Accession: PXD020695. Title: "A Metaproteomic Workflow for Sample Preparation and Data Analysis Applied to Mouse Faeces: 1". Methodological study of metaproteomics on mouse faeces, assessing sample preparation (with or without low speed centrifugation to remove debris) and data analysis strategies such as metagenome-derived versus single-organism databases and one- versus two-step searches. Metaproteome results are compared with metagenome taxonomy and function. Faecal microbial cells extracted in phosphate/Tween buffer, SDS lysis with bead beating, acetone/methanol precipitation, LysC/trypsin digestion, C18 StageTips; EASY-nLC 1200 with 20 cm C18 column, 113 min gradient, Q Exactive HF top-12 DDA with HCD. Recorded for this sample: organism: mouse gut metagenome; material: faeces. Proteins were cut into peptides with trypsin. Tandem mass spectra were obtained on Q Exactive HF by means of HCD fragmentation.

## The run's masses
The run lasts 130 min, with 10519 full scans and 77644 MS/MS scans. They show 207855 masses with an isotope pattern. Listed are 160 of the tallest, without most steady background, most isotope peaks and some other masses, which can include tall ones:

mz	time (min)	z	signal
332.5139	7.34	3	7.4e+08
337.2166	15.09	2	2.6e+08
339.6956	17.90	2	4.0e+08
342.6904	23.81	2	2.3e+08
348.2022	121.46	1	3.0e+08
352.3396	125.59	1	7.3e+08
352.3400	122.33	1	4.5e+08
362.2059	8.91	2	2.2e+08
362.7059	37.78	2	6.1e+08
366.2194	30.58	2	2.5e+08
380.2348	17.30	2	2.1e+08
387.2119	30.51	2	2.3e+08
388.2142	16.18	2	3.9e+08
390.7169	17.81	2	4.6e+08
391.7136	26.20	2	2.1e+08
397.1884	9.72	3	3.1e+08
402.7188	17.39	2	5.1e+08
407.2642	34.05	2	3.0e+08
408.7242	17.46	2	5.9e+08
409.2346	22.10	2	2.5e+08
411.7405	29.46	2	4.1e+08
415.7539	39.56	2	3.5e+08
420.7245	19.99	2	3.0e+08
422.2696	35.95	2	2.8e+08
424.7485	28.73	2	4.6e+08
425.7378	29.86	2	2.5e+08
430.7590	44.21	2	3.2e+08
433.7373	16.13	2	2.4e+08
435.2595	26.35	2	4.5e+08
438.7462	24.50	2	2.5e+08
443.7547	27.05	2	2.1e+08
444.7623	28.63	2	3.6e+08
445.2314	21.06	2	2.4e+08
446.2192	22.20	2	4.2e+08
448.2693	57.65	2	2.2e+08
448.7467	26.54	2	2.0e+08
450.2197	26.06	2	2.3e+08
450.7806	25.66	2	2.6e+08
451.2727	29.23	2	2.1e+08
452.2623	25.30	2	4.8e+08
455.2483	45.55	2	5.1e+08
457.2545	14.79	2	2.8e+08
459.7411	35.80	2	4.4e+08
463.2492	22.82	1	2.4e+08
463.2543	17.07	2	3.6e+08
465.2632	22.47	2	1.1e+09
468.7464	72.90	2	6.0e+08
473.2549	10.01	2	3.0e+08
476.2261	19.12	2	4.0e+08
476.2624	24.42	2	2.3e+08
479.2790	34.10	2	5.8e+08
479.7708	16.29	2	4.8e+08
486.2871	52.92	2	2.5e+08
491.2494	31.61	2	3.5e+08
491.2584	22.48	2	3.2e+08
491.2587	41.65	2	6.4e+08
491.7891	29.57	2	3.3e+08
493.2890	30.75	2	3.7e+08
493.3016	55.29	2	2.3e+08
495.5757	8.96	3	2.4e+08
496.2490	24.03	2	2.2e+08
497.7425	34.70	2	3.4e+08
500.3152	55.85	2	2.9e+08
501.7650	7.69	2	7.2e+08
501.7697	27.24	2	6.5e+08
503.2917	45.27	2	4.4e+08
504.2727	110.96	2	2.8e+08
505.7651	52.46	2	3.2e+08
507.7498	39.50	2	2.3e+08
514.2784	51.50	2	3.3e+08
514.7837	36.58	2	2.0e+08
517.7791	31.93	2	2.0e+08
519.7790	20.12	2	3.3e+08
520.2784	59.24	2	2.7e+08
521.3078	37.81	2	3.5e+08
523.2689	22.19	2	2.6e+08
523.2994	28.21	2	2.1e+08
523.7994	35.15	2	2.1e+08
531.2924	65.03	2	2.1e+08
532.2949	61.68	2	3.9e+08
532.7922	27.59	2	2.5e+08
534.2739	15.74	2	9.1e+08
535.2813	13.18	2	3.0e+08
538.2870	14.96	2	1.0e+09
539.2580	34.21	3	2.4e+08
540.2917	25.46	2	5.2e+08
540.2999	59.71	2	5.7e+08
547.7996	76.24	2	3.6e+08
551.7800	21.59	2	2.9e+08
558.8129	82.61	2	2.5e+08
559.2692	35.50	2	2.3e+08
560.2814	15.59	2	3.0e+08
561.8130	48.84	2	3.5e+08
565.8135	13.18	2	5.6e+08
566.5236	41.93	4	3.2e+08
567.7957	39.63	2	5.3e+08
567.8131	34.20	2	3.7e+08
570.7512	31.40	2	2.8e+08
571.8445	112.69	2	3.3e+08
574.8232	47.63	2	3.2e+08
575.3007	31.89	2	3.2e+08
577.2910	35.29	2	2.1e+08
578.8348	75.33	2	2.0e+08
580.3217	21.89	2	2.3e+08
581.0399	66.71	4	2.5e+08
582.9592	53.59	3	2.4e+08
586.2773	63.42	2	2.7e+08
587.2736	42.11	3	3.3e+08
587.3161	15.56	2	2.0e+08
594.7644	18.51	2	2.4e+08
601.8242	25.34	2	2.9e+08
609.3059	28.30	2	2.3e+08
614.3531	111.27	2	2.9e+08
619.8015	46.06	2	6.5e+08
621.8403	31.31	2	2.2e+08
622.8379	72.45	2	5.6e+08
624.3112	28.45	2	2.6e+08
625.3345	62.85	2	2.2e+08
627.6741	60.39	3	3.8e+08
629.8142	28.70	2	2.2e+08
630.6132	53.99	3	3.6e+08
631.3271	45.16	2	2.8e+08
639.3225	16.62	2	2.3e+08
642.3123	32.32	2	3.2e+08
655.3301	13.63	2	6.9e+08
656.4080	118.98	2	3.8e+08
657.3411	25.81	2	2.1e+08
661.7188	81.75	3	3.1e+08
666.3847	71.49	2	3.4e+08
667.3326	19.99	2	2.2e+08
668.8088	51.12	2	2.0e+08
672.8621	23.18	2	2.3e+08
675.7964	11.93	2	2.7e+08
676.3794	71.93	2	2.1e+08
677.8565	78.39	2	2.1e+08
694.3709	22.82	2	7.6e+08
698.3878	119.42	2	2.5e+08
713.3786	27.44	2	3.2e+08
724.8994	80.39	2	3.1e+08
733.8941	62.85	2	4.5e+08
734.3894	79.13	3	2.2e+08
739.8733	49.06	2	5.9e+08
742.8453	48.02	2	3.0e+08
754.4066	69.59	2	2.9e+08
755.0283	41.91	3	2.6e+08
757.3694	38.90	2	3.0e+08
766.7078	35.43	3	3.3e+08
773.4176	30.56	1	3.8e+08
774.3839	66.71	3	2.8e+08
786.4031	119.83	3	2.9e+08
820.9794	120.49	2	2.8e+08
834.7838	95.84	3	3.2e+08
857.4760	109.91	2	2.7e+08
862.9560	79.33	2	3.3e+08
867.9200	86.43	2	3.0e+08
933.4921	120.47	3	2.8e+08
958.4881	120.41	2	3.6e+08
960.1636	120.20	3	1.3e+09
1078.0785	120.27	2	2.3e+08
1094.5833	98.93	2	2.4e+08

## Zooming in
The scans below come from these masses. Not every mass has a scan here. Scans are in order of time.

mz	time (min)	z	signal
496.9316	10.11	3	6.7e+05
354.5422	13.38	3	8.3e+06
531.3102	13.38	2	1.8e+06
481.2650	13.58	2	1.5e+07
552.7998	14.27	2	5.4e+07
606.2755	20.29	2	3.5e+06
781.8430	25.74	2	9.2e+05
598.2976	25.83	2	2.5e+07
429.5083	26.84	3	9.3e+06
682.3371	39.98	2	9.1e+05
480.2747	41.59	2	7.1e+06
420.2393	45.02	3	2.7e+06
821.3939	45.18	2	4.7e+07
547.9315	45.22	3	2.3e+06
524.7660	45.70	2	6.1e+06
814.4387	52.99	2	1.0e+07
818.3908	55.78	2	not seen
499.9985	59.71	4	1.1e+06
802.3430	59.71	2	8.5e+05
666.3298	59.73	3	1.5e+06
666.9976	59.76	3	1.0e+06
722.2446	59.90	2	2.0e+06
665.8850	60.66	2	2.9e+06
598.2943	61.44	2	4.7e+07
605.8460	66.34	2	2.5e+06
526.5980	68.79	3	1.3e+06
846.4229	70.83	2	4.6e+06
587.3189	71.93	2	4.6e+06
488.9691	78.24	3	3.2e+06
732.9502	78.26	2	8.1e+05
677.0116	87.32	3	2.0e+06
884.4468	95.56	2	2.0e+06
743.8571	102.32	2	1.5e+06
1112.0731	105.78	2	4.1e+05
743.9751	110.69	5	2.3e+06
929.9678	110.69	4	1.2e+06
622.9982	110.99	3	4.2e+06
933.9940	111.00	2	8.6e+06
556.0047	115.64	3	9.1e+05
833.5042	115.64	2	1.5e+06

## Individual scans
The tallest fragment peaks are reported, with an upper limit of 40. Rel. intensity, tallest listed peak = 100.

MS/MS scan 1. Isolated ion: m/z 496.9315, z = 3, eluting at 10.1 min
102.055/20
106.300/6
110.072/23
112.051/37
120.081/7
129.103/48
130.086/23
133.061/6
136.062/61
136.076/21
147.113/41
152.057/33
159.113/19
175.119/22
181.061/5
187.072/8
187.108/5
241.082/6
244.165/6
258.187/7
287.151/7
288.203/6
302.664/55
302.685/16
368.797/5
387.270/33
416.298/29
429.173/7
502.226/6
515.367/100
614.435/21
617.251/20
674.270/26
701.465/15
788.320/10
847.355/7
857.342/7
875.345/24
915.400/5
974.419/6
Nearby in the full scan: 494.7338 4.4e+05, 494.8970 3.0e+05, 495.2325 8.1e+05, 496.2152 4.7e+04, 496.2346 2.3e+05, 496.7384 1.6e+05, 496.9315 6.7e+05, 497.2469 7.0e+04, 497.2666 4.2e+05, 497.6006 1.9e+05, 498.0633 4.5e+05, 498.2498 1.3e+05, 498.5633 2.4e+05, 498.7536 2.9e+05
Assignments:
515.367,y(4)+
129.103,y(1)-H2O+
147.113,y(1)+
416.298,y(3)+
674.270,b(6)+
875.345,b(8)+
130.086,y(1)-NH3+
614.435,y(5)+
617.251,b(5)+
102.055,immonium E
159.113,int SV-CO
701.465,y(6)+
788.320,b(7)+
857.342,b(8)-H2O+
429.173,b(8)-H2O++
258.187,y(4)++
847.355,a(8)+
502.226,b(4)+
974.419,b(9)+
187.108,int SV
ID: TRDEN[+0.9840]GNSVVLRK, probability 0.98

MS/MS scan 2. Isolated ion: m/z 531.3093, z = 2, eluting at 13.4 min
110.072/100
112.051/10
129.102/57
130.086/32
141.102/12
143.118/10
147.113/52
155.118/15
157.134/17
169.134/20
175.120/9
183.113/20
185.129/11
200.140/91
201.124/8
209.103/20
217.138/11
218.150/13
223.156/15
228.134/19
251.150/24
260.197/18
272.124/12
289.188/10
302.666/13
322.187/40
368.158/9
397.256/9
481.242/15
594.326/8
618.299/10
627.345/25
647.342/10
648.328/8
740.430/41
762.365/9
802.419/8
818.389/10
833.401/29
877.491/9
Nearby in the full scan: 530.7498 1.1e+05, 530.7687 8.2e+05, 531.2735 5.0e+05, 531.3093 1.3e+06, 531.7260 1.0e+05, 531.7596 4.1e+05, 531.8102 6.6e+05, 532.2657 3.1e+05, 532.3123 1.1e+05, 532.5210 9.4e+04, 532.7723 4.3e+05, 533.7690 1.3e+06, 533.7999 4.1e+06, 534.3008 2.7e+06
Assignments:
110.072,immonium H
129.102,y(1)-H2O+
147.113,y(1)+
740.430,y(6)+
322.187,b(3)+
130.086,y(1)-NH3+
627.345,y(5)+
251.150,int HL
209.103,int AH
260.197,y(2)+
157.134,a(2)+
223.156,int HL-CO
481.242,int HLTE
185.129,b(2)+
397.256,y(3)+
368.158,int TEH
877.491,y(7)+
802.419,b(7)+
ID: IAHLTEHLK, probability 0.95

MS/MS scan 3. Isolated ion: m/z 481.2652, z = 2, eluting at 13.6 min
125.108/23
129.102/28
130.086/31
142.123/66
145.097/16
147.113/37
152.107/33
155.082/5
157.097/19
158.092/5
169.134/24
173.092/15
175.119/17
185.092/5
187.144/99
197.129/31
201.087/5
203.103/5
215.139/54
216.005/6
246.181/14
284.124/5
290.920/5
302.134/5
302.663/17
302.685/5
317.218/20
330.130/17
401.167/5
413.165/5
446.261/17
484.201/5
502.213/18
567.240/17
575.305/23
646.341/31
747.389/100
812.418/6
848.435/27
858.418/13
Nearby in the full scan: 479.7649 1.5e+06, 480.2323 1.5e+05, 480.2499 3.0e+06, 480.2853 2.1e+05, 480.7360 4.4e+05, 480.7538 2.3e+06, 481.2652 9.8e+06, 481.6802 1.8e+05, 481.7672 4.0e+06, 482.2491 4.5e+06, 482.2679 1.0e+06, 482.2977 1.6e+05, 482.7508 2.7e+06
Assignments: -
ID: unassigned

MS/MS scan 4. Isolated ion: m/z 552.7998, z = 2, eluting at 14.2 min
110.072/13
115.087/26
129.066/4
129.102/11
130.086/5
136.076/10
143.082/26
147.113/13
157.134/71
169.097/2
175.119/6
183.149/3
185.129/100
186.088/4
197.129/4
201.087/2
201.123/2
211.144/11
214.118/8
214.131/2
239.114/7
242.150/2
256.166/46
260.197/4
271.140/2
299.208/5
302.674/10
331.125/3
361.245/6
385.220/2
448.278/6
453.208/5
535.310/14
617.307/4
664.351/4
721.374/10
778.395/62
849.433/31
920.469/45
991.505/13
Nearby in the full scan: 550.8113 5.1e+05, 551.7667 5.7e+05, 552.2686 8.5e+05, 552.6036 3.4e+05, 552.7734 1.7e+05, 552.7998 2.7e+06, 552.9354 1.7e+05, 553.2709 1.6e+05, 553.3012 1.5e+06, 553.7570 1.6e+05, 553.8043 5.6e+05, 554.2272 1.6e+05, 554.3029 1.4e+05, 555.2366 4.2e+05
Assignments:
185.129,b(2)+
157.134,a(2)+
778.395,y(8)+
256.166,b(3)+
920.469,y(10)+
849.433,y(9)+
143.082,int AA
115.087,int AA-CO
535.310,y(5)+
991.505,y(11)+
147.113,y(1)+
129.102,y(1)-H2O+
721.374,y(7)+
214.118,int AAA
361.245,y(3)+
448.278,y(4)+
130.086,y(1)-NH3+
129.066,int AG
260.197,y(2)+
664.351,y(6)+
186.088,int AGG
331.125,int GGES
271.140,int AAAG
ID: LAAAGGESSTLK, probability 0.99

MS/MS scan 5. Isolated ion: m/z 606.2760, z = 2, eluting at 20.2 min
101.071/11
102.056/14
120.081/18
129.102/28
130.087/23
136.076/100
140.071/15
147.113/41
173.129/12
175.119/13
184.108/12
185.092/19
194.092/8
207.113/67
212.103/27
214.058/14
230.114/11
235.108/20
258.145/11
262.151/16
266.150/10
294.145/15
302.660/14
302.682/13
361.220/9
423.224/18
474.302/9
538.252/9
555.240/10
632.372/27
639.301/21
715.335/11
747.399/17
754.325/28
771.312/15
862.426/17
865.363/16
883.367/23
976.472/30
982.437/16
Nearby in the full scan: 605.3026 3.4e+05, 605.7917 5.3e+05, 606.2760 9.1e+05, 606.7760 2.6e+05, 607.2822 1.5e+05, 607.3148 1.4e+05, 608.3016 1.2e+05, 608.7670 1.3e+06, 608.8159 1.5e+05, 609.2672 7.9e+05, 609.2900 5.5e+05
Assignments:
147.113,y(1)+
129.102,y(1)-H2O+
754.325,y(6)+
212.103,b(2)-H2O+
130.087,y(1)-NH3+
883.367,y(7)+
639.301,y(5)+
120.081,immonium F
423.224,y(3)+
982.437,y(8)+
865.363,y(7)-H2O+
771.312,b(7)-H2O+
102.056,immonium E
258.145,y(2)-H2O+
230.114,b(2)+
101.071,a(1)+
555.240,b(5)-H2O+
538.252,y(4)+
ID: QTVEDTDFEK, probability 0.99

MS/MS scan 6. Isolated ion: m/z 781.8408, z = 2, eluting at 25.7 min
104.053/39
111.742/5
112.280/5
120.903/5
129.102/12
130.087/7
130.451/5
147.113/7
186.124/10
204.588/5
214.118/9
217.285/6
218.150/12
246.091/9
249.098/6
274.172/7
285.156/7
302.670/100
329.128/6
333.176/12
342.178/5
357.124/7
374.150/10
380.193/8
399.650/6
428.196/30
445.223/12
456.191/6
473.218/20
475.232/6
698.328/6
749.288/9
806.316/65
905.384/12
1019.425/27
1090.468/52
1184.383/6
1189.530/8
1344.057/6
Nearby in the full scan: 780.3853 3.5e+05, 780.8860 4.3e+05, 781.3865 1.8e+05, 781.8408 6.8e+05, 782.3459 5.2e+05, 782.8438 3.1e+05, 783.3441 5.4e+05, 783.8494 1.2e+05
Assignments:
806.316,y(8)+
1090.468,y(11)+
104.053,immonium M
1019.425,y(10)+
473.218,b(5)+
218.150,y(2)+
445.223,a(5)+
333.176,y(3)+
905.384,y(9)+
129.102,y(1)-H2O+
374.150,b(4)+
186.124,int NV-CO
214.118,int NV
749.288,y(7)+
246.091,int MN
1189.530,y(12)+
147.113,y(1)+
285.156,int NVA
130.087,y(1)-NH3+
357.124,b(4)-NH3+
456.191,b(5)-NH3+
342.178,int ANVG
ID: AGMNVANVGGDEDDAK, probability 0.99

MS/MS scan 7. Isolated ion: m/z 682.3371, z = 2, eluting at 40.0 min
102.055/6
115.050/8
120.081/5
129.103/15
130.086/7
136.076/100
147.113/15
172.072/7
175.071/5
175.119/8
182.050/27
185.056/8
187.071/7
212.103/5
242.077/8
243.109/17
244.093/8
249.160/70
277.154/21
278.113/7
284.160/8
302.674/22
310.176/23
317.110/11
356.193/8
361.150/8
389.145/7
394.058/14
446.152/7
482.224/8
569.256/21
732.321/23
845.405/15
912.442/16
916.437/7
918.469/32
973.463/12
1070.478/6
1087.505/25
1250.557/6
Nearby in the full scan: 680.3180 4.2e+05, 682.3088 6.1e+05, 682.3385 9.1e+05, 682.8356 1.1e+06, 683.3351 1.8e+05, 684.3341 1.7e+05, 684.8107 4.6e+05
Assignments: -
ID: no confident match

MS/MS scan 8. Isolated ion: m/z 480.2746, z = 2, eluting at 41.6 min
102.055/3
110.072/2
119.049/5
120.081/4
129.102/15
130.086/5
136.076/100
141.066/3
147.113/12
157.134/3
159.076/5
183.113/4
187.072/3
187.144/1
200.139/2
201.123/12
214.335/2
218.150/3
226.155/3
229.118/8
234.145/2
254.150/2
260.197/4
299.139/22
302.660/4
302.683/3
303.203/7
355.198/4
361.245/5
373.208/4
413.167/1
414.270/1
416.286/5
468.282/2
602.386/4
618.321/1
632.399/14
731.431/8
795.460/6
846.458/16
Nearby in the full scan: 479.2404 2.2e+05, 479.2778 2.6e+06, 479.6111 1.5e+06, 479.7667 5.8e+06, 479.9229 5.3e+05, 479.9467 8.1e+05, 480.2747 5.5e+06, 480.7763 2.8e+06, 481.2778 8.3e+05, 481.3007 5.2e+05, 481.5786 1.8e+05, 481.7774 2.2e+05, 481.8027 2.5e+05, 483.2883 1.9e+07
Assignments:
846.458,y(8)+
129.102,y(1)-H2O+
201.123,a(2)+
147.113,y(1)+
731.431,y(7)+
229.118,b(2)+
303.203,y(3)+
416.286,y(4)+
130.086,y(1)-NH3+
602.386,y(6)+
102.055,immonium E
ID: IDESVLGVK, probability 0.99

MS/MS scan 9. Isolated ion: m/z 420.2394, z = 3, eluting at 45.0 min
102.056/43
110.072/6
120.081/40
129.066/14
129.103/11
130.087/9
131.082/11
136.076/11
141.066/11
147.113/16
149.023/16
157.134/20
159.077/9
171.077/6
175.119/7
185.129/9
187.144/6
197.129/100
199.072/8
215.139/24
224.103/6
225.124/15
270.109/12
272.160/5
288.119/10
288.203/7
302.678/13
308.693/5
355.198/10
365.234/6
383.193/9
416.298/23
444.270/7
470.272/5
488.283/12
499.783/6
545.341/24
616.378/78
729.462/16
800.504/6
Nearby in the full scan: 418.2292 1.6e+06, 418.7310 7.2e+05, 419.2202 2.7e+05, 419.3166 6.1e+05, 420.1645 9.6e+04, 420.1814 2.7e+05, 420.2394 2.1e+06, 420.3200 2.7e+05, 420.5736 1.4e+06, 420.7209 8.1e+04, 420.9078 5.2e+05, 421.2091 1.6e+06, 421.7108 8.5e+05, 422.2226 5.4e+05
Assignments:
616.378,y(5)+
102.056,a(1)+
215.139,a(2)+
545.341,y(4)+
416.298,y(3)+
157.134,int AI-CO
729.462,y(6)+
147.113,y(1)+
225.124,b(2)-H2O+
270.109,int ESA-H2O
129.103,y(1)-H2O+
141.066,int SA-H2O
131.082,int SA-CO
288.119,int ESA
185.129,int AI
130.087,y(1)-NH3+
159.077,int SA
444.270,y(8)++
800.504,y(7)+
365.234,y(6)++
499.783,y(9)-H2O++
272.160,int SAI
308.693,y(5)++
470.272,int AELR
ID: ELESAIAELRK, probability 0.99

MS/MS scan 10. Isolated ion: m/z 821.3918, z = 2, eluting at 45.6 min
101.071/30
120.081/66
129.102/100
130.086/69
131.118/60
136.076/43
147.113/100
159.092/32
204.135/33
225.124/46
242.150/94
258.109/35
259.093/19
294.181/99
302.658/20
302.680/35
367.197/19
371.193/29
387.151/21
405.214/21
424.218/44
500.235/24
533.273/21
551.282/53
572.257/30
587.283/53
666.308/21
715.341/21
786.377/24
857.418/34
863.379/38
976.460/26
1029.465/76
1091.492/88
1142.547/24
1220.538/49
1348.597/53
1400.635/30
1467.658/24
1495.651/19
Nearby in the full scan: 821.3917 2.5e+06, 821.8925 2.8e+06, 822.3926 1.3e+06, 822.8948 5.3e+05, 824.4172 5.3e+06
Assignments:
147.113,y(1)+
129.102,y(1)-H2O+
242.150,b(2)+
1029.465,y(10)+
130.086,y(1)-NH3+
587.283,y(5)+
225.124,b(2)-NH3+
424.218,y(4)+
136.076,immonium Y
258.109,int QE
857.418,y(8)+
204.135,y(2)+
101.071,immonium Q
1400.635,y(13)+
371.193,b(3)+
786.377,y(7)+
1142.547,y(11)+
500.235,b(4)+
387.151,int QEE
715.341,y(6)+
259.093,int EE
367.197,y(3)+
ID: IQEELGDAAQYGYGK, probability 0.99

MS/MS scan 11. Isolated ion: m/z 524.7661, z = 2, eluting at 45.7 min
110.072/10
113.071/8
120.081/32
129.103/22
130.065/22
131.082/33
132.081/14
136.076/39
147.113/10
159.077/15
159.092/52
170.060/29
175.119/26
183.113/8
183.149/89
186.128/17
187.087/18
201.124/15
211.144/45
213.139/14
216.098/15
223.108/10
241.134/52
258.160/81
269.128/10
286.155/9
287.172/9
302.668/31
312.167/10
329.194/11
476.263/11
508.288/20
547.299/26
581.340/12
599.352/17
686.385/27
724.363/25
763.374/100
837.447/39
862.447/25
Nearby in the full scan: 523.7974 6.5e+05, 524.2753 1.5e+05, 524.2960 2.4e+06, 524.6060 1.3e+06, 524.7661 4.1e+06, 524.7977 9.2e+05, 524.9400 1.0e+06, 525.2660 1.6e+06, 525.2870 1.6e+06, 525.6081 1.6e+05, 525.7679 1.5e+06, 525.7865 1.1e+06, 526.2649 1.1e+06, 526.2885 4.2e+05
Assignments:
763.374,y(7)+
258.160,a(2)+
159.092,immonium W
120.081,immonium F
547.299,y(5)+
175.119,y(1)+
862.447,y(8)+
329.194,y(3)+
476.263,y(4)+
312.167,y(3)-NH3+
286.155,b(2)+
ID: WVSEAFGPR, probability 0.95

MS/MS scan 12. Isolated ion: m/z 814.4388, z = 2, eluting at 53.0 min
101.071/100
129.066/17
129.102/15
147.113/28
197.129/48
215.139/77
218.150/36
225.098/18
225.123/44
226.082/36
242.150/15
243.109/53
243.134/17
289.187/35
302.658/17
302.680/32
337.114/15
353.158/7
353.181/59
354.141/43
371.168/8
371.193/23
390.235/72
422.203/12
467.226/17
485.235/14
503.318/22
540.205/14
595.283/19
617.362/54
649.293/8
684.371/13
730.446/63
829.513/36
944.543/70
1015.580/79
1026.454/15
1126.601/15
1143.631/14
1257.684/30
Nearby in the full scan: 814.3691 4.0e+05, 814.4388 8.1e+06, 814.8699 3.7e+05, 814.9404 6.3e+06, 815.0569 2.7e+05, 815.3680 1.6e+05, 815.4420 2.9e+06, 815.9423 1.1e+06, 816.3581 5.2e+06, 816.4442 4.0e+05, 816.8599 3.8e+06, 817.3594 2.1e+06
Assignments:
101.071,immonium Q
1015.580,y(10)+
215.139,a(2)+
390.235,y(4)+
944.543,y(9)+
730.446,y(7)+
353.181,b(3)-H2O+
617.362,y(6)+
243.109,int QN
225.123,b(2)-H2O+
218.150,y(2)+
829.513,y(8)+
289.187,y(3)+
1257.684,y(12)+
147.113,y(1)+
371.193,b(3)+
503.318,y(5)+
595.283,b(5)-H2O+
467.226,b(4)-H2O+
243.134,b(2)+
129.102,y(1)-H2O+
242.150,int IQ
1126.601,y(11)-NH3+
485.235,b(4)+
1143.631,y(11)+
684.371,y(13)-H2O++
371.168,int QNQ
ID: EIQNQADVINITAAK, probability 0.99

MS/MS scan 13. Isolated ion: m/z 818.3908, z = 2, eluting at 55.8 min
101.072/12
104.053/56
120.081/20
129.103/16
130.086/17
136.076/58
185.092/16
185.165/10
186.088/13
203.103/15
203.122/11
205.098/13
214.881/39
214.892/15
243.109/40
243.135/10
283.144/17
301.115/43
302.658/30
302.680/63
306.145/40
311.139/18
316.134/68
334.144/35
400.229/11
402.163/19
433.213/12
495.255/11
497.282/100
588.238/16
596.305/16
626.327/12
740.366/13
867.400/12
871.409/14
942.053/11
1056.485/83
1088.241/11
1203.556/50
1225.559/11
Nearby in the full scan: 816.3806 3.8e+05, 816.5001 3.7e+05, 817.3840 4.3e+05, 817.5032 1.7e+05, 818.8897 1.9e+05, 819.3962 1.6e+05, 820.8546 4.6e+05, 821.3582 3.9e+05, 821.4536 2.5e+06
Assignments:
497.282,y(5)+
1056.485,y(10)+
316.134,b(3)-H2O+
104.053,immonium M
1203.556,y(11)+
306.145,a(3)+
334.144,b(3)+
120.081,immonium F
185.092,b(2)-H2O+
203.103,b(2)+
871.409,y(8)+
186.088,int GQ
740.366,y(7)+
205.098,int FG
101.072,immonium Q
626.327,y(6)+
433.213,b(4)+
400.229,y(4)+
ID: TTMVFGQMNEPPGAR, probability 0.99

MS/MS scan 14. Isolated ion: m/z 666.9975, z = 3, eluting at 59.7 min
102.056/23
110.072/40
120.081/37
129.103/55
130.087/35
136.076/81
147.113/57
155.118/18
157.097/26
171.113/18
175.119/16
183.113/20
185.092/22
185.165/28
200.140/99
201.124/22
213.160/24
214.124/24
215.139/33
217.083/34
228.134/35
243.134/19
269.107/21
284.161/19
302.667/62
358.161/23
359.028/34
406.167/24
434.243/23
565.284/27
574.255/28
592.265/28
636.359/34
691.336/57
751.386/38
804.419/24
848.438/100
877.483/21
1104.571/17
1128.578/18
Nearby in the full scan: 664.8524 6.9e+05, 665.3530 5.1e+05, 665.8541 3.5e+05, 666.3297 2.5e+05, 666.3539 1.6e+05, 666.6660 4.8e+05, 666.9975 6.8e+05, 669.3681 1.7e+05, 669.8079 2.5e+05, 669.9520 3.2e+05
Assignments:
848.438,y(8)+
147.113,y(1)+
691.336,b(6)+
129.103,y(1)-H2O+
110.072,immonium H
751.386,y(7)+
130.087,y(1)-NH3+
592.265,b(5)+
574.255,b(5)-H2O+
565.284,y(5)+
406.167,b(3)+
804.419,b(7)+
434.243,y(4)+
102.056,immonium E
358.161,int LED
269.107,b(2)+
284.161,int PSV
ID: MHHSVVLEDTPSVMGMVK as its M+2 isotope, probability 0.99

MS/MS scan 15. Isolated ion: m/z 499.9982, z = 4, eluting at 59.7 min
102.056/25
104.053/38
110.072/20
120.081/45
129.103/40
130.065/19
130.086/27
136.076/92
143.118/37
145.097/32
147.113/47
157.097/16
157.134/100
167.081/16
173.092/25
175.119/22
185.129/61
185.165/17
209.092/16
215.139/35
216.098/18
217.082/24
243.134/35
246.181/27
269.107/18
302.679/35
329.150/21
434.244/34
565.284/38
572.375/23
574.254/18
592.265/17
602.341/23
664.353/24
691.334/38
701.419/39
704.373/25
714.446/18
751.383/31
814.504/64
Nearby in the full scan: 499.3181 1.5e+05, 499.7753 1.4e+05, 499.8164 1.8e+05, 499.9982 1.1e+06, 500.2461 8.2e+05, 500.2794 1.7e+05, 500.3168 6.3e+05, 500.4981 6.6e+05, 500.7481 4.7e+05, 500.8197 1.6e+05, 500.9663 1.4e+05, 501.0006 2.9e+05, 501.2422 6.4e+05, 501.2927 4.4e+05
Assignments:
147.113,y(1)+
129.103,y(1)-H2O+
565.284,y(5)+
104.053,immonium M
691.334,b(6)+
434.244,y(4)+
751.383,y(7)+
246.181,y(2)+
130.086,y(1)-NH3+
102.056,immonium E
664.353,y(6)+
110.072,immonium H
574.254,b(5)-H2O+
269.107,b(2)+
592.265,b(5)+
ID: MHHSVVLEDTPSVMGMVK, probability 0.99

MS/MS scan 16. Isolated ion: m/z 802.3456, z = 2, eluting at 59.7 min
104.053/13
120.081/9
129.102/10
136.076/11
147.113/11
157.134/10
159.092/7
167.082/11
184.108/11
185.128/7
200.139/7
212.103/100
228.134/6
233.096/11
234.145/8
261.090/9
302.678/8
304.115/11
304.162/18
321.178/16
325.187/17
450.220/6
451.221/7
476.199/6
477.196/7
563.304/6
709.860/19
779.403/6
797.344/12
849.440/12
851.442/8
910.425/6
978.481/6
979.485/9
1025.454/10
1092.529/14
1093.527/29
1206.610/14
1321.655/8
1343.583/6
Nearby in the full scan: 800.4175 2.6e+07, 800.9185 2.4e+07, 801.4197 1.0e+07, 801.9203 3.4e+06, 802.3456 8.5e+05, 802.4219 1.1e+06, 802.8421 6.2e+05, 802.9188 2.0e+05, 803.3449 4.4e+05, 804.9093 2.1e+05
Assignments:
304.162,y(2)+
104.053,immonium M
797.344,y(6)+
233.096,a(2)+
136.076,immonium Y
1025.454,y(8)+
261.090,b(2)+
120.081,immonium F
910.425,y(7)+
1343.583,y(11)+
ID: MENGFDLTNYDER, probability 0.90

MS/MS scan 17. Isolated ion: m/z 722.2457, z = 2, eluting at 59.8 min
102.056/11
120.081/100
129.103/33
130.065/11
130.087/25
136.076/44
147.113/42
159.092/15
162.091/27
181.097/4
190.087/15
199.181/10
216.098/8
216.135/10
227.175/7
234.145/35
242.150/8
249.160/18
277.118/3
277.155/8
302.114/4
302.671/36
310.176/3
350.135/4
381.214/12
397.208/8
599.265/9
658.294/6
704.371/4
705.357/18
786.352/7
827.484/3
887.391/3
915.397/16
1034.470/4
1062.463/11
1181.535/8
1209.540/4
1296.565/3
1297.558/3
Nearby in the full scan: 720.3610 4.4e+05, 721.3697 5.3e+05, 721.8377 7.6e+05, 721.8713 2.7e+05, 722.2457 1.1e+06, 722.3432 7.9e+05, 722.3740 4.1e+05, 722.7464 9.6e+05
Assignments: -
ID: not identified

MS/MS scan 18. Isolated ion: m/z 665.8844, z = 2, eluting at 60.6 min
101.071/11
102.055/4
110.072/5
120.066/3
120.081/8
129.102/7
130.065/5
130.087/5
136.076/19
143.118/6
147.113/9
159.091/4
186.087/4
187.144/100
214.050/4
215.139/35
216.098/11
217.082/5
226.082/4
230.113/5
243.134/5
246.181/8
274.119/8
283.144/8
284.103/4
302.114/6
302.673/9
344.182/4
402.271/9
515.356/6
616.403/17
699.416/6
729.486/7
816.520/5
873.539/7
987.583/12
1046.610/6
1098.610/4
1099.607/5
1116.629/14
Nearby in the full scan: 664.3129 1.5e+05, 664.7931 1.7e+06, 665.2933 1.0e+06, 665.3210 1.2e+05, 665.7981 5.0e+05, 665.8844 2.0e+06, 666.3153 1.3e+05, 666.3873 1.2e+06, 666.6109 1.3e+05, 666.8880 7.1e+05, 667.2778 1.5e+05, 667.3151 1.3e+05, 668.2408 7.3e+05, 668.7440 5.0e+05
Assignments:
187.144,a(2)+
215.139,b(2)+
616.403,y(5)+
1116.629,y(10)+
987.583,y(9)+
147.113,y(1)+
873.539,y(8)+
129.102,y(1)-H2O+
130.087,y(1)-NH3+
243.134,int IE
1099.607,y(10)-NH3+
816.520,y(7)+
102.055,immonium E
344.182,b(3)+
1098.610,y(10)-H2O+
ID: TIENGISIEVKK, probability 0.95

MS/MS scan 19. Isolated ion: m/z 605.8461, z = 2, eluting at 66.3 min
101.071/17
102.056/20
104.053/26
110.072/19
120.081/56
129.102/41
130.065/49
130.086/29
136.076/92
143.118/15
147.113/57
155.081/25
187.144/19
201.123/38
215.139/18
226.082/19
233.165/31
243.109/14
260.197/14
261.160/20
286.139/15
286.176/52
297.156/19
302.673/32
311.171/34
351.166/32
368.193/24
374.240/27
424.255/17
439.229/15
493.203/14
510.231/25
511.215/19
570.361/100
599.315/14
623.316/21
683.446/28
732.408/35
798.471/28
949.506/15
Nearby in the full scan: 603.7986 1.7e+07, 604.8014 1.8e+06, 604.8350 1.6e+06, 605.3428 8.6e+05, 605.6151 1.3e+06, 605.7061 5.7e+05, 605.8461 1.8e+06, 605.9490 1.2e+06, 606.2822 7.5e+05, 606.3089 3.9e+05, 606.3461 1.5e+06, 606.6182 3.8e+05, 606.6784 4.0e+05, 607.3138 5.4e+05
Assignments:
570.361,y(5)+
147.113,y(1)+
129.102,y(1)-H2O+
311.171,int PVN
130.086,y(1)-NH3+
798.471,y(7)+
683.446,y(6)+
374.240,y(3)+
510.231,b(5)-H2O+
623.316,b(6)-H2O+
226.082,b(2)-NH3+
511.215,b(5)-NH3+
101.071,a(1)+
424.255,int IPVN
286.139,int GLD
260.197,y(2)+
243.109,b(2)+
ID: QNGLDIPVNLK, probability 0.99

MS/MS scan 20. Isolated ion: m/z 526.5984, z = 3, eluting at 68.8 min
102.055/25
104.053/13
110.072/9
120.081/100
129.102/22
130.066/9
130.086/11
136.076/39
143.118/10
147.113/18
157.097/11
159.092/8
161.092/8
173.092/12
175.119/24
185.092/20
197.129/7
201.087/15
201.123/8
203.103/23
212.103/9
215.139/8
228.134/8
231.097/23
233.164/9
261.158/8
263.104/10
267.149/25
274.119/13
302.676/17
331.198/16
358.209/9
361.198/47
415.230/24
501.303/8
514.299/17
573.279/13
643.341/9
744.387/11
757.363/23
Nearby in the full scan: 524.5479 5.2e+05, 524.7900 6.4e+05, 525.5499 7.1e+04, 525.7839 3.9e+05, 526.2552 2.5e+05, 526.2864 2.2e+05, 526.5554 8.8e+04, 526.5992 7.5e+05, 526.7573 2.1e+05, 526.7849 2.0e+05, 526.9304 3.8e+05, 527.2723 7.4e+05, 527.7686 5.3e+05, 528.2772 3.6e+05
Assignments:
120.081,immonium F
102.055,immonium E
415.230,y(4)+
203.103,a(2)+
231.097,b(2)+
129.102,y(1)-H2O+
147.113,y(1)+
514.299,y(5)+
130.086,y(1)-NH3+
744.387,y(7)+
358.209,y(3)+
643.341,y(6)+
261.158,y(2)+
ID: TEFDVELTEVGPNK, probability 0.99

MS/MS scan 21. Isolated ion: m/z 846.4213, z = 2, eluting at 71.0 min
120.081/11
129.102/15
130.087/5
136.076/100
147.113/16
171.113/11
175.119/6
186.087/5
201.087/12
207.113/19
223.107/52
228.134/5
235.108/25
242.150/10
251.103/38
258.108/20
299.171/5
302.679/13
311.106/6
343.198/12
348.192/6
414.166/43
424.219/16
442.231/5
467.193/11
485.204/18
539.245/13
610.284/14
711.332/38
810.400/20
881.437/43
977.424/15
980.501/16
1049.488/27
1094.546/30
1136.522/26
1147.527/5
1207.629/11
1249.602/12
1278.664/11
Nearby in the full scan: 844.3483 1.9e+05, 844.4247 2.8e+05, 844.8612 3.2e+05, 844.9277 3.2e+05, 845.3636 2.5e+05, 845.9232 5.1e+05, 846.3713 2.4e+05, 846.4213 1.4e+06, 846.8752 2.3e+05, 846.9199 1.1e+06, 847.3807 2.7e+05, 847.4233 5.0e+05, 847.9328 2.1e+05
Assignments:
136.076,immonium Y
223.107,a(2)+
414.166,b(3)+
881.437,y(8)+
251.103,b(2)+
711.332,y(6)+
1094.546,y(10)+
235.108,int YA
810.400,y(7)+
207.113,int YA-CO
485.204,b(4)+
147.113,y(1)+
424.219,y(3)+
980.501,y(9)+
129.102,y(1)-H2O+
610.284,y(5)+
539.245,y(4)+
343.198,int AVTA
467.193,b(4)-H2O+
1207.629,y(11)+
1278.664,y(12)+
171.113,int VA
348.192,int YAL
130.087,y(1)-NH3+
299.171,int ALN
228.134,int LN
ID: SYYALNVAVTADNYK, probability 0.99

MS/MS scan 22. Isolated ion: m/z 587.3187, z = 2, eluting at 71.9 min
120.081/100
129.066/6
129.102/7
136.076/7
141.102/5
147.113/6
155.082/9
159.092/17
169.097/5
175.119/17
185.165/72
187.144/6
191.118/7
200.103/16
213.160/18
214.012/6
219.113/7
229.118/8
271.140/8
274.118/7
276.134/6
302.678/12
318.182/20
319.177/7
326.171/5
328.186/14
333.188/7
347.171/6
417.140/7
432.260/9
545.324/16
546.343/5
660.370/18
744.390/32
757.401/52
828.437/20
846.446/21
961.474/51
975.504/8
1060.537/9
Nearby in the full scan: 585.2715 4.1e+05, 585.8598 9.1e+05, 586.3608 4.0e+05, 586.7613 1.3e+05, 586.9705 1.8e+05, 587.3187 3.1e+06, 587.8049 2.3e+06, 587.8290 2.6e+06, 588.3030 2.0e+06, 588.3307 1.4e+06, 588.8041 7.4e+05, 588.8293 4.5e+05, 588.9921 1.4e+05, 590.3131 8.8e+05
Assignments:
185.165,a(2)+
961.474,y(8)+
846.446,y(7)+
828.437,y(7)-H2O+
660.370,y(6)+
213.160,b(2)+
159.092,immonium W
175.119,y(1)+
328.186,b(3)+
432.260,y(4)+
1060.537,y(9)+
229.118,int DI
417.140,int DWD
333.188,y(3)+
ID: IVDWDIVASR, probability 0.99

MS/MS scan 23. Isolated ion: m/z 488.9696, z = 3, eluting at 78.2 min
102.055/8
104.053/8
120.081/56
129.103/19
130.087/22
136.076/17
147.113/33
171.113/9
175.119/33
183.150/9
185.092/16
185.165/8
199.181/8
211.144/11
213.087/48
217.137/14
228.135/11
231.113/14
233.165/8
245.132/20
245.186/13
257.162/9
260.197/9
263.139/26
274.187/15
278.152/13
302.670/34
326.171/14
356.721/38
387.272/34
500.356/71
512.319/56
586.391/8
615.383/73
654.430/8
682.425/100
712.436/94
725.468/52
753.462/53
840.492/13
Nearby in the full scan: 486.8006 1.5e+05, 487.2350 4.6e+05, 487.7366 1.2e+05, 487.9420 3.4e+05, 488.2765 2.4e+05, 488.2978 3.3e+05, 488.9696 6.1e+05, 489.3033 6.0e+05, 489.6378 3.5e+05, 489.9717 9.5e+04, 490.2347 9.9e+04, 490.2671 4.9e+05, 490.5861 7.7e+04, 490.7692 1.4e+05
Assignments:
682.425,b(6)+
712.436,y(6)+
615.383,y(5)+
500.356,y(4)+
512.319,b(4)+
753.462,b(7)+
725.468,a(7)+
213.087,int PD
356.721,y(6)++
387.272,y(3)+
175.119,y(1)+
185.092,int PD-CO
274.187,y(2)+
326.171,int PDI
840.492,y(8)+
171.113,int LG
257.162,y(2)-NH3+
102.055,immonium E
654.430,a(6)+
ID: RLLELGAPDIIVR, probability 0.99

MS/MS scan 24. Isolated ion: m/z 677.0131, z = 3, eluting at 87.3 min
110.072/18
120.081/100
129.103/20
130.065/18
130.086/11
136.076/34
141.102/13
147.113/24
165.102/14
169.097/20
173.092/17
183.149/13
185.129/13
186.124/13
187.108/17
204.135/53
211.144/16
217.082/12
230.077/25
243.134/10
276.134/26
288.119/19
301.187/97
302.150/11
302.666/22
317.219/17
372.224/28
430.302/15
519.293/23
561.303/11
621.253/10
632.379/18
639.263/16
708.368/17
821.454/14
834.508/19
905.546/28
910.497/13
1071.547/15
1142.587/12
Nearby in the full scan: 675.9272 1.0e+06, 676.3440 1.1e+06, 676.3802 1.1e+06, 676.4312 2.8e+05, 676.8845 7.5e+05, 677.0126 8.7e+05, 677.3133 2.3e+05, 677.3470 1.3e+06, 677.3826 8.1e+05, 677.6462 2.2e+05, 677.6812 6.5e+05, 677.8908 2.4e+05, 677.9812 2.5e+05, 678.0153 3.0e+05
Assignments:
120.081,immonium F
301.187,y(3)+
204.135,y(2)+
372.224,y(4)+
147.113,y(1)+
519.293,y(5)+
169.097,int AP
129.103,y(1)-H2O+
110.072,immonium H
632.379,y(6)+
187.108,y(2)-NH3+
639.263,b(5)+
186.124,y(2)-H2O+
141.102,int AP-CO
217.082,int TD
130.086,y(1)-NH3+
621.253,b(5)-H2O+
ID: HNNWSLGTDTGTLLFAPGK, probability 0.90

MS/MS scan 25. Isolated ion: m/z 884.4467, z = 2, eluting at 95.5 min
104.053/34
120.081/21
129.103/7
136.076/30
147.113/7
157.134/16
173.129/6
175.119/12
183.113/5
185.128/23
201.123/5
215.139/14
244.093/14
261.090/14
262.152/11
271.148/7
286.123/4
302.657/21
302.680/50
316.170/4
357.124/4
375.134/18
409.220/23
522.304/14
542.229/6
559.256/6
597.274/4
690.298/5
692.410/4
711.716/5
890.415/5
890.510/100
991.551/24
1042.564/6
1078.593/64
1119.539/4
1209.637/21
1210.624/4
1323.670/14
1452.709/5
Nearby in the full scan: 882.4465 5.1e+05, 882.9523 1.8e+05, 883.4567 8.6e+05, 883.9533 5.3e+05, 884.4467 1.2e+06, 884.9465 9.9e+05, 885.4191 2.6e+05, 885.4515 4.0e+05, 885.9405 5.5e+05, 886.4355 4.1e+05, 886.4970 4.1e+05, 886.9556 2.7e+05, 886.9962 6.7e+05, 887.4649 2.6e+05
Assignments:
890.510,y(8)+
1078.593,y(10)+
104.053,immonium M
991.551,y(9)+
409.220,y(3)+
185.128,b(2)+
120.081,immonium F
1209.637,y(11)+
375.134,int MEN
157.134,a(2)+
244.093,int EN
1323.670,y(12)+
261.090,int ME
522.304,y(4)+
175.119,y(1)+
262.152,y(2)+
542.229,b(5)-NH3+
559.256,b(5)+
690.298,b(6)+
1452.709,y(13)+
316.170,b(3)+
692.410,y(6)+
357.124,int MEN-H2O
ID: LAMENMSTPTGLIFSR, probability 0.99

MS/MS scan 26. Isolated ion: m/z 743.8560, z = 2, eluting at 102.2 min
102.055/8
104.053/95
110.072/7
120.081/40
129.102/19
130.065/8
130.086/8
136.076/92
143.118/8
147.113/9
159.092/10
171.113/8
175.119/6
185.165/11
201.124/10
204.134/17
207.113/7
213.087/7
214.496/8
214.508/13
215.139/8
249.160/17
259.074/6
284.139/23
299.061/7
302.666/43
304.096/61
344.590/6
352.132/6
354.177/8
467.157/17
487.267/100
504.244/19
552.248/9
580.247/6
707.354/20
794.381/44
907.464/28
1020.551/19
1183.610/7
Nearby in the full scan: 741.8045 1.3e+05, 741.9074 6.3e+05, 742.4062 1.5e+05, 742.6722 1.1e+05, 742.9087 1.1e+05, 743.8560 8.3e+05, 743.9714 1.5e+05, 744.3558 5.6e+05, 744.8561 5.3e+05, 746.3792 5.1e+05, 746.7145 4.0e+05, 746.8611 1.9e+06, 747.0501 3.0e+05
Assignments:
487.267,y(4)+
104.053,immonium M
136.076,immonium Y
304.096,b(3)+
794.381,y(7)+
907.464,y(8)+
284.139,int PW
707.354,y(6)+
129.102,y(1)-H2O+
1020.551,y(9)+
467.157,b(4)+
204.134,y(2)+
201.124,int IS
159.092,immonium W
147.113,y(1)+
552.248,a(5)+
354.177,y(6)++
130.086,y(1)-NH3+
1183.610,y(10)+
580.247,b(5)+
352.132,int GMY
ID: DGMYLISGYPWGK, probability 0.99

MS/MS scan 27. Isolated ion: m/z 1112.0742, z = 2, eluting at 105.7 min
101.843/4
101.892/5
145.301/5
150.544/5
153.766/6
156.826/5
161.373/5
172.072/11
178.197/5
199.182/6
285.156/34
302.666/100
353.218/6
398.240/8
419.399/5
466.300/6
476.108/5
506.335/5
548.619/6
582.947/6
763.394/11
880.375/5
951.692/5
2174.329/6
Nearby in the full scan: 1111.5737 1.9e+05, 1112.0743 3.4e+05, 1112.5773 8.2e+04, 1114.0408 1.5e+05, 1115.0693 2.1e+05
Assignments:
285.156,b(3)+
763.394,y(7)+
172.072,b(2)+
398.240,b(4)+
ID: GNLLLIDSGANYLDGTTDITR as its M+1 isotope, probability 0.60

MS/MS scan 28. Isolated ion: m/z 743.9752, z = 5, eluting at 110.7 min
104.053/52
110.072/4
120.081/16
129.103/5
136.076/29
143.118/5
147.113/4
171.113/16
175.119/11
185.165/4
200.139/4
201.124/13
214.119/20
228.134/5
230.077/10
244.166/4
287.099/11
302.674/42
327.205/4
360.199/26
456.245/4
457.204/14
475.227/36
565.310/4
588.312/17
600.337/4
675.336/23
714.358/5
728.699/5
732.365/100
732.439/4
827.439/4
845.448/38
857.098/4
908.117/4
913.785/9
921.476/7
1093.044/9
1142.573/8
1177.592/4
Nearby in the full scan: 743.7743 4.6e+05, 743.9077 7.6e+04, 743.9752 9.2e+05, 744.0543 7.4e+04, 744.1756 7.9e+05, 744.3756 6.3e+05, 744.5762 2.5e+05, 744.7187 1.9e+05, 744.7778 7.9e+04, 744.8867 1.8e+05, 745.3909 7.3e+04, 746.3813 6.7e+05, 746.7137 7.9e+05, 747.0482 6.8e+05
Assignments:
732.365,y(7)+
104.053,immonium M
845.448,y(8)+
475.227,y(4)+
360.199,y(3)+
675.336,y(6)+
214.119,b(2)+
588.312,y(5)+
120.081,immonium F
171.113,int AV
201.124,int SI
175.119,y(1)+
287.099,int DNG
230.077,int DN
1093.044,b(20)++
1142.573,b(21)++
714.358,y(7)-H2O+
228.134,int NI
143.118,int AV-CO
456.245,b(4)+
200.139,int NI-CO
827.439,y(8)-H2O+
327.205,b(3)+
110.072,immonium H
857.098,b(24)+++
ID: VNIEVN[+0.9840]HATLAGHTFEHELAVAVDNGMLGSIDANR, probability 0.45; else VNIEVNHATLAGHTFEHELAVAVDNGMLGSIDANR as its M+1 isotope, probability 0.40
A deamidated peptide is hard to tell from a heavier isotope of the unmodified one.

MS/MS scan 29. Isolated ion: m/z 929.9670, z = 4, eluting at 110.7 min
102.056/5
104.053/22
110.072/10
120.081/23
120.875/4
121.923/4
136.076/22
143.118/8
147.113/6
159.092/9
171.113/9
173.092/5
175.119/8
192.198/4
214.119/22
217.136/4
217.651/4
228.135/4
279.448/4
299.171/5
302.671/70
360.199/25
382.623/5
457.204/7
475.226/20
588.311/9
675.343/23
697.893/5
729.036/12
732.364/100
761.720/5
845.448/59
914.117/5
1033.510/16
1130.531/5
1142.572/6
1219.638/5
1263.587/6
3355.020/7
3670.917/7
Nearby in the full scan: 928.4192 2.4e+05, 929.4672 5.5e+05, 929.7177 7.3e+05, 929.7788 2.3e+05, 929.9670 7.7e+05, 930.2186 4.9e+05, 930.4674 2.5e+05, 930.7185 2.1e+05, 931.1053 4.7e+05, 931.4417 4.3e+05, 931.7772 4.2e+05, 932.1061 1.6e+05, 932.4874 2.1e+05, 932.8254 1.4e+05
Assignments:
732.364,y(7)+
845.448,y(8)+
360.199,y(3)+
675.343,y(6)+
120.081,immonium F
214.119,b(2)+
104.053,immonium M
475.226,y(4)+
1033.510,y(10)+
110.072,immonium H
588.311,y(5)+
171.113,int AV
143.118,int AV-CO
175.119,y(1)+
173.092,int AT
761.720,b(21)+++
102.056,immonium E
1219.638,b(12)+
1130.531,y(11)-NH3+
228.135,int NI
ID: VNIEVNHATLAGHTFEHELAVAVDNGMLGSIDANR as its M+2 isotope, probability 0.60; else VNIEVNHATLAGHTFEHELAVAVDN[+0.9840]GMLGSIDANR as its M+1 isotope, probability 0.15; else VNIEVN[+0.9840]HATLAGHTFEHELAVAVDNGMLGSIDANR as its M+1 isotope, probability 0.15
A deamidated peptide is hard to tell from a heavier isotope of the unmodified one.

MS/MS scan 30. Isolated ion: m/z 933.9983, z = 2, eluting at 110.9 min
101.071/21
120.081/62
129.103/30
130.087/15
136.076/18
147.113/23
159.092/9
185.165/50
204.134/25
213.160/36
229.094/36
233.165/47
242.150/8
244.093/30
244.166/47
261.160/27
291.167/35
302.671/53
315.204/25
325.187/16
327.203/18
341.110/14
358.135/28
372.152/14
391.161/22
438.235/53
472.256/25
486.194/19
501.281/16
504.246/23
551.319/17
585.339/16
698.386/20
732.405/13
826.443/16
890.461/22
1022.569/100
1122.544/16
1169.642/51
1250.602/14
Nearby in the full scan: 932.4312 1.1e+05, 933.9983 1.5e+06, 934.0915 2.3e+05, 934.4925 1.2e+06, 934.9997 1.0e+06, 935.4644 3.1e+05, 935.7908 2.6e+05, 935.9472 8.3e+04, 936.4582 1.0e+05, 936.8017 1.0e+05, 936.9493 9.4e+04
Assignments:
1022.569,y(9)+
120.081,immonium F
438.235,y(4)+
1169.642,y(10)+
185.165,a(2)+
233.165,int FI-CO
229.094,int NN
213.160,b(2)+
291.167,y(3)+
244.093,int NE
129.103,y(1)-H2O+
358.135,int NNE
261.160,int FI
472.256,int QFPV
204.134,y(2)+
147.113,y(1)+
101.071,immonium Q
698.386,y(6)+
486.194,int NNEQ
327.203,b(3)+
551.319,y(5)+
585.339,int PVQFI
826.443,y(7)+
325.187,int PVQ
130.087,y(1)-NH3+
372.152,int NEQ
732.405,int PVQFIF
ID: IVNNEQFPVQFIFSGK, probability 0.99

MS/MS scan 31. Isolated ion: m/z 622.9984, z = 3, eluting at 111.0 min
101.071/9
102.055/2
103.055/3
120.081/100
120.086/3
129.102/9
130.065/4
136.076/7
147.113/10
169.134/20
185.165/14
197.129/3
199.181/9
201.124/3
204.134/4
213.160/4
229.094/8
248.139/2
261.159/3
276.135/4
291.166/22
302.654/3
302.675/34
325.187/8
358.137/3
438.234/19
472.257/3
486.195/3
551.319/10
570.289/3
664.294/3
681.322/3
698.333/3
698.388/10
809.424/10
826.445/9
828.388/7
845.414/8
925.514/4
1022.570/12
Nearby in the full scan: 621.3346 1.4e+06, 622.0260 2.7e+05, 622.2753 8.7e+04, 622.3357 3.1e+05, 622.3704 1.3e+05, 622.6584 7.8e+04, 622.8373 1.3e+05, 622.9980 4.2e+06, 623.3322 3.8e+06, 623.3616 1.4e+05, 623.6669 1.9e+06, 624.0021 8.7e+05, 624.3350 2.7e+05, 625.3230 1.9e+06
The same neutral mass as scan 30, at another charge and at about the same time. Shared peaks include that scan's y(1)+, y(2)+, y(3)+, y(4)+, y(5)+, y(6)+, y(7)+ and y(9)+.
Assignments:
120.081,immonium F
291.166,y(3)+
169.134,int PV-CO
438.234,y(4)+
185.165,a(2)+
1022.570,y(9)+
147.113,y(1)+
551.319,y(5)+
809.424,y(7)-NH3+
698.388,y(6)+
826.445,y(7)+
101.071,immonium Q
129.102,y(1)-H2O+
325.187,int PVQ
845.414,b(7)+
229.094,int NN
828.388,b(7)-NH3+
276.135,int QF
925.514,y(8)+
213.160,b(2)+
204.134,y(2)+
570.289,b(5)+
472.257,int QFPV
681.322,b(6)-NH3+
486.195,int NNEQ
197.129,int PV
261.159,int FI
358.137,int NNE
248.139,int QF-CO
102.055,immonium E
ID: IVNNEQFPVQFIFSGK, probability 0.99

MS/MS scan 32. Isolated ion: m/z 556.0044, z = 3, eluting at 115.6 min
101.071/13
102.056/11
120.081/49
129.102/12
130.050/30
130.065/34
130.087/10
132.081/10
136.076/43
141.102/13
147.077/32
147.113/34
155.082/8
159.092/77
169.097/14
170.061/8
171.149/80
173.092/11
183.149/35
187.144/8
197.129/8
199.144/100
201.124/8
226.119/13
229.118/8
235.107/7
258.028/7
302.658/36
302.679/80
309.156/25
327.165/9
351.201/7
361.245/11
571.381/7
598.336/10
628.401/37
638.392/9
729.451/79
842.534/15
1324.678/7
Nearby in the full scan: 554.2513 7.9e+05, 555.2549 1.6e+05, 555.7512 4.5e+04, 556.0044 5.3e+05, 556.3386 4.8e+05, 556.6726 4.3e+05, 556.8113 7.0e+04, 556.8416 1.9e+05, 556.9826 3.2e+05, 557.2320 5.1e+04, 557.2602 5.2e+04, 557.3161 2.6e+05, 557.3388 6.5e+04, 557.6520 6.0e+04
Assignments:
199.144,b(2)+
171.149,a(2)+
729.451,y(7)+
159.092,immonium W
628.401,y(6)+
147.113,y(1)+
842.534,y(8)+
169.097,int PA
226.119,int PAG
141.102,int PA-CO
129.102,y(1)-H2O+
361.245,y(3)+
130.087,y(1)-NH3+
638.392,b(7)+
327.165,int PAGT
155.082,int GP
571.381,y(5)+
ID: VVIPAGTWLTGPITLK, probability 0.99

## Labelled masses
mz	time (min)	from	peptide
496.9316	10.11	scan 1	TRDEN[+0.9840]GNSVVLRK
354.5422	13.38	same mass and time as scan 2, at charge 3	IAHLTEHLK
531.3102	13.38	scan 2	IAHLTEHLK
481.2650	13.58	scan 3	not assigned
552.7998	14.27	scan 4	LAAAGGESSTLK
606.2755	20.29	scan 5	QTVEDTDFEK
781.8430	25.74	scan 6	AGMNVANVGGDEDDAK
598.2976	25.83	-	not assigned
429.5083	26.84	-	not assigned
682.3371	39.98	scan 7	not assigned
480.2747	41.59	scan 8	IDESVLGVK
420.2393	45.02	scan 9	ELESAIAELRK
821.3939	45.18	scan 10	IQEELGDAAQYGYGK
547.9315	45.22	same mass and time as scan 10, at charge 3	IQEELGDAAQYGYGK
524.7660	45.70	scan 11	WVSEAFGPR
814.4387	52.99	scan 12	EIQNQADVINITAAK
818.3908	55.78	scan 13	TTMVFGQMNEPPGAR
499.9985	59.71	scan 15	MHHSVVLEDTPSVMGMVK
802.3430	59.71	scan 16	MENGFDLTNYDER
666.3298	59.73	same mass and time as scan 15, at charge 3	MHHSVVLEDTPSVMGMVK
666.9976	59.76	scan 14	MHHSVVLEDTPSVMGMVK as its M+2 isotope
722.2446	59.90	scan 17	not assigned
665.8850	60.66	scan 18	TIENGISIEVKK
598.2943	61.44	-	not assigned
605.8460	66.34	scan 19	QNGLDIPVNLK
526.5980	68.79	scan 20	TEFDVELTEVGPNK
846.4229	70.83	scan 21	SYYALNVAVTADNYK
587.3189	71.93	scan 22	IVDWDIVASR
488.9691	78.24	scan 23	RLLELGAPDIIVR
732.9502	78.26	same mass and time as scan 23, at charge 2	RLLELGAPDIIVR
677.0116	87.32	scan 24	HNNWSLGTDTGTLLFAPGK
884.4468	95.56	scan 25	LAMENMSTPTGLIFSR
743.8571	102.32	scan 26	DGMYLISGYPWGK
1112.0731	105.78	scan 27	GNLLLIDSGANYLDGTTDITR as its M+1 isotope (uncertain)
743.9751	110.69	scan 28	VNIEVN[+0.9840]HATLAGHTFEHELAVAVDNGMLGSIDANR (uncertain)
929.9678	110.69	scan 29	VNIEVNHATLAGHTFEHELAVAVDNGMLGSIDANR as its M+2 isotope (uncertain)
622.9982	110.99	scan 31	IVNNEQFPVQFIFSGK
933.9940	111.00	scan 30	IVNNEQFPVQFIFSGK
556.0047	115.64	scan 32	VVIPAGTWLTGPITLK
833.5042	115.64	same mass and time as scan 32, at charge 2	VVIPAGTWLTGPITLK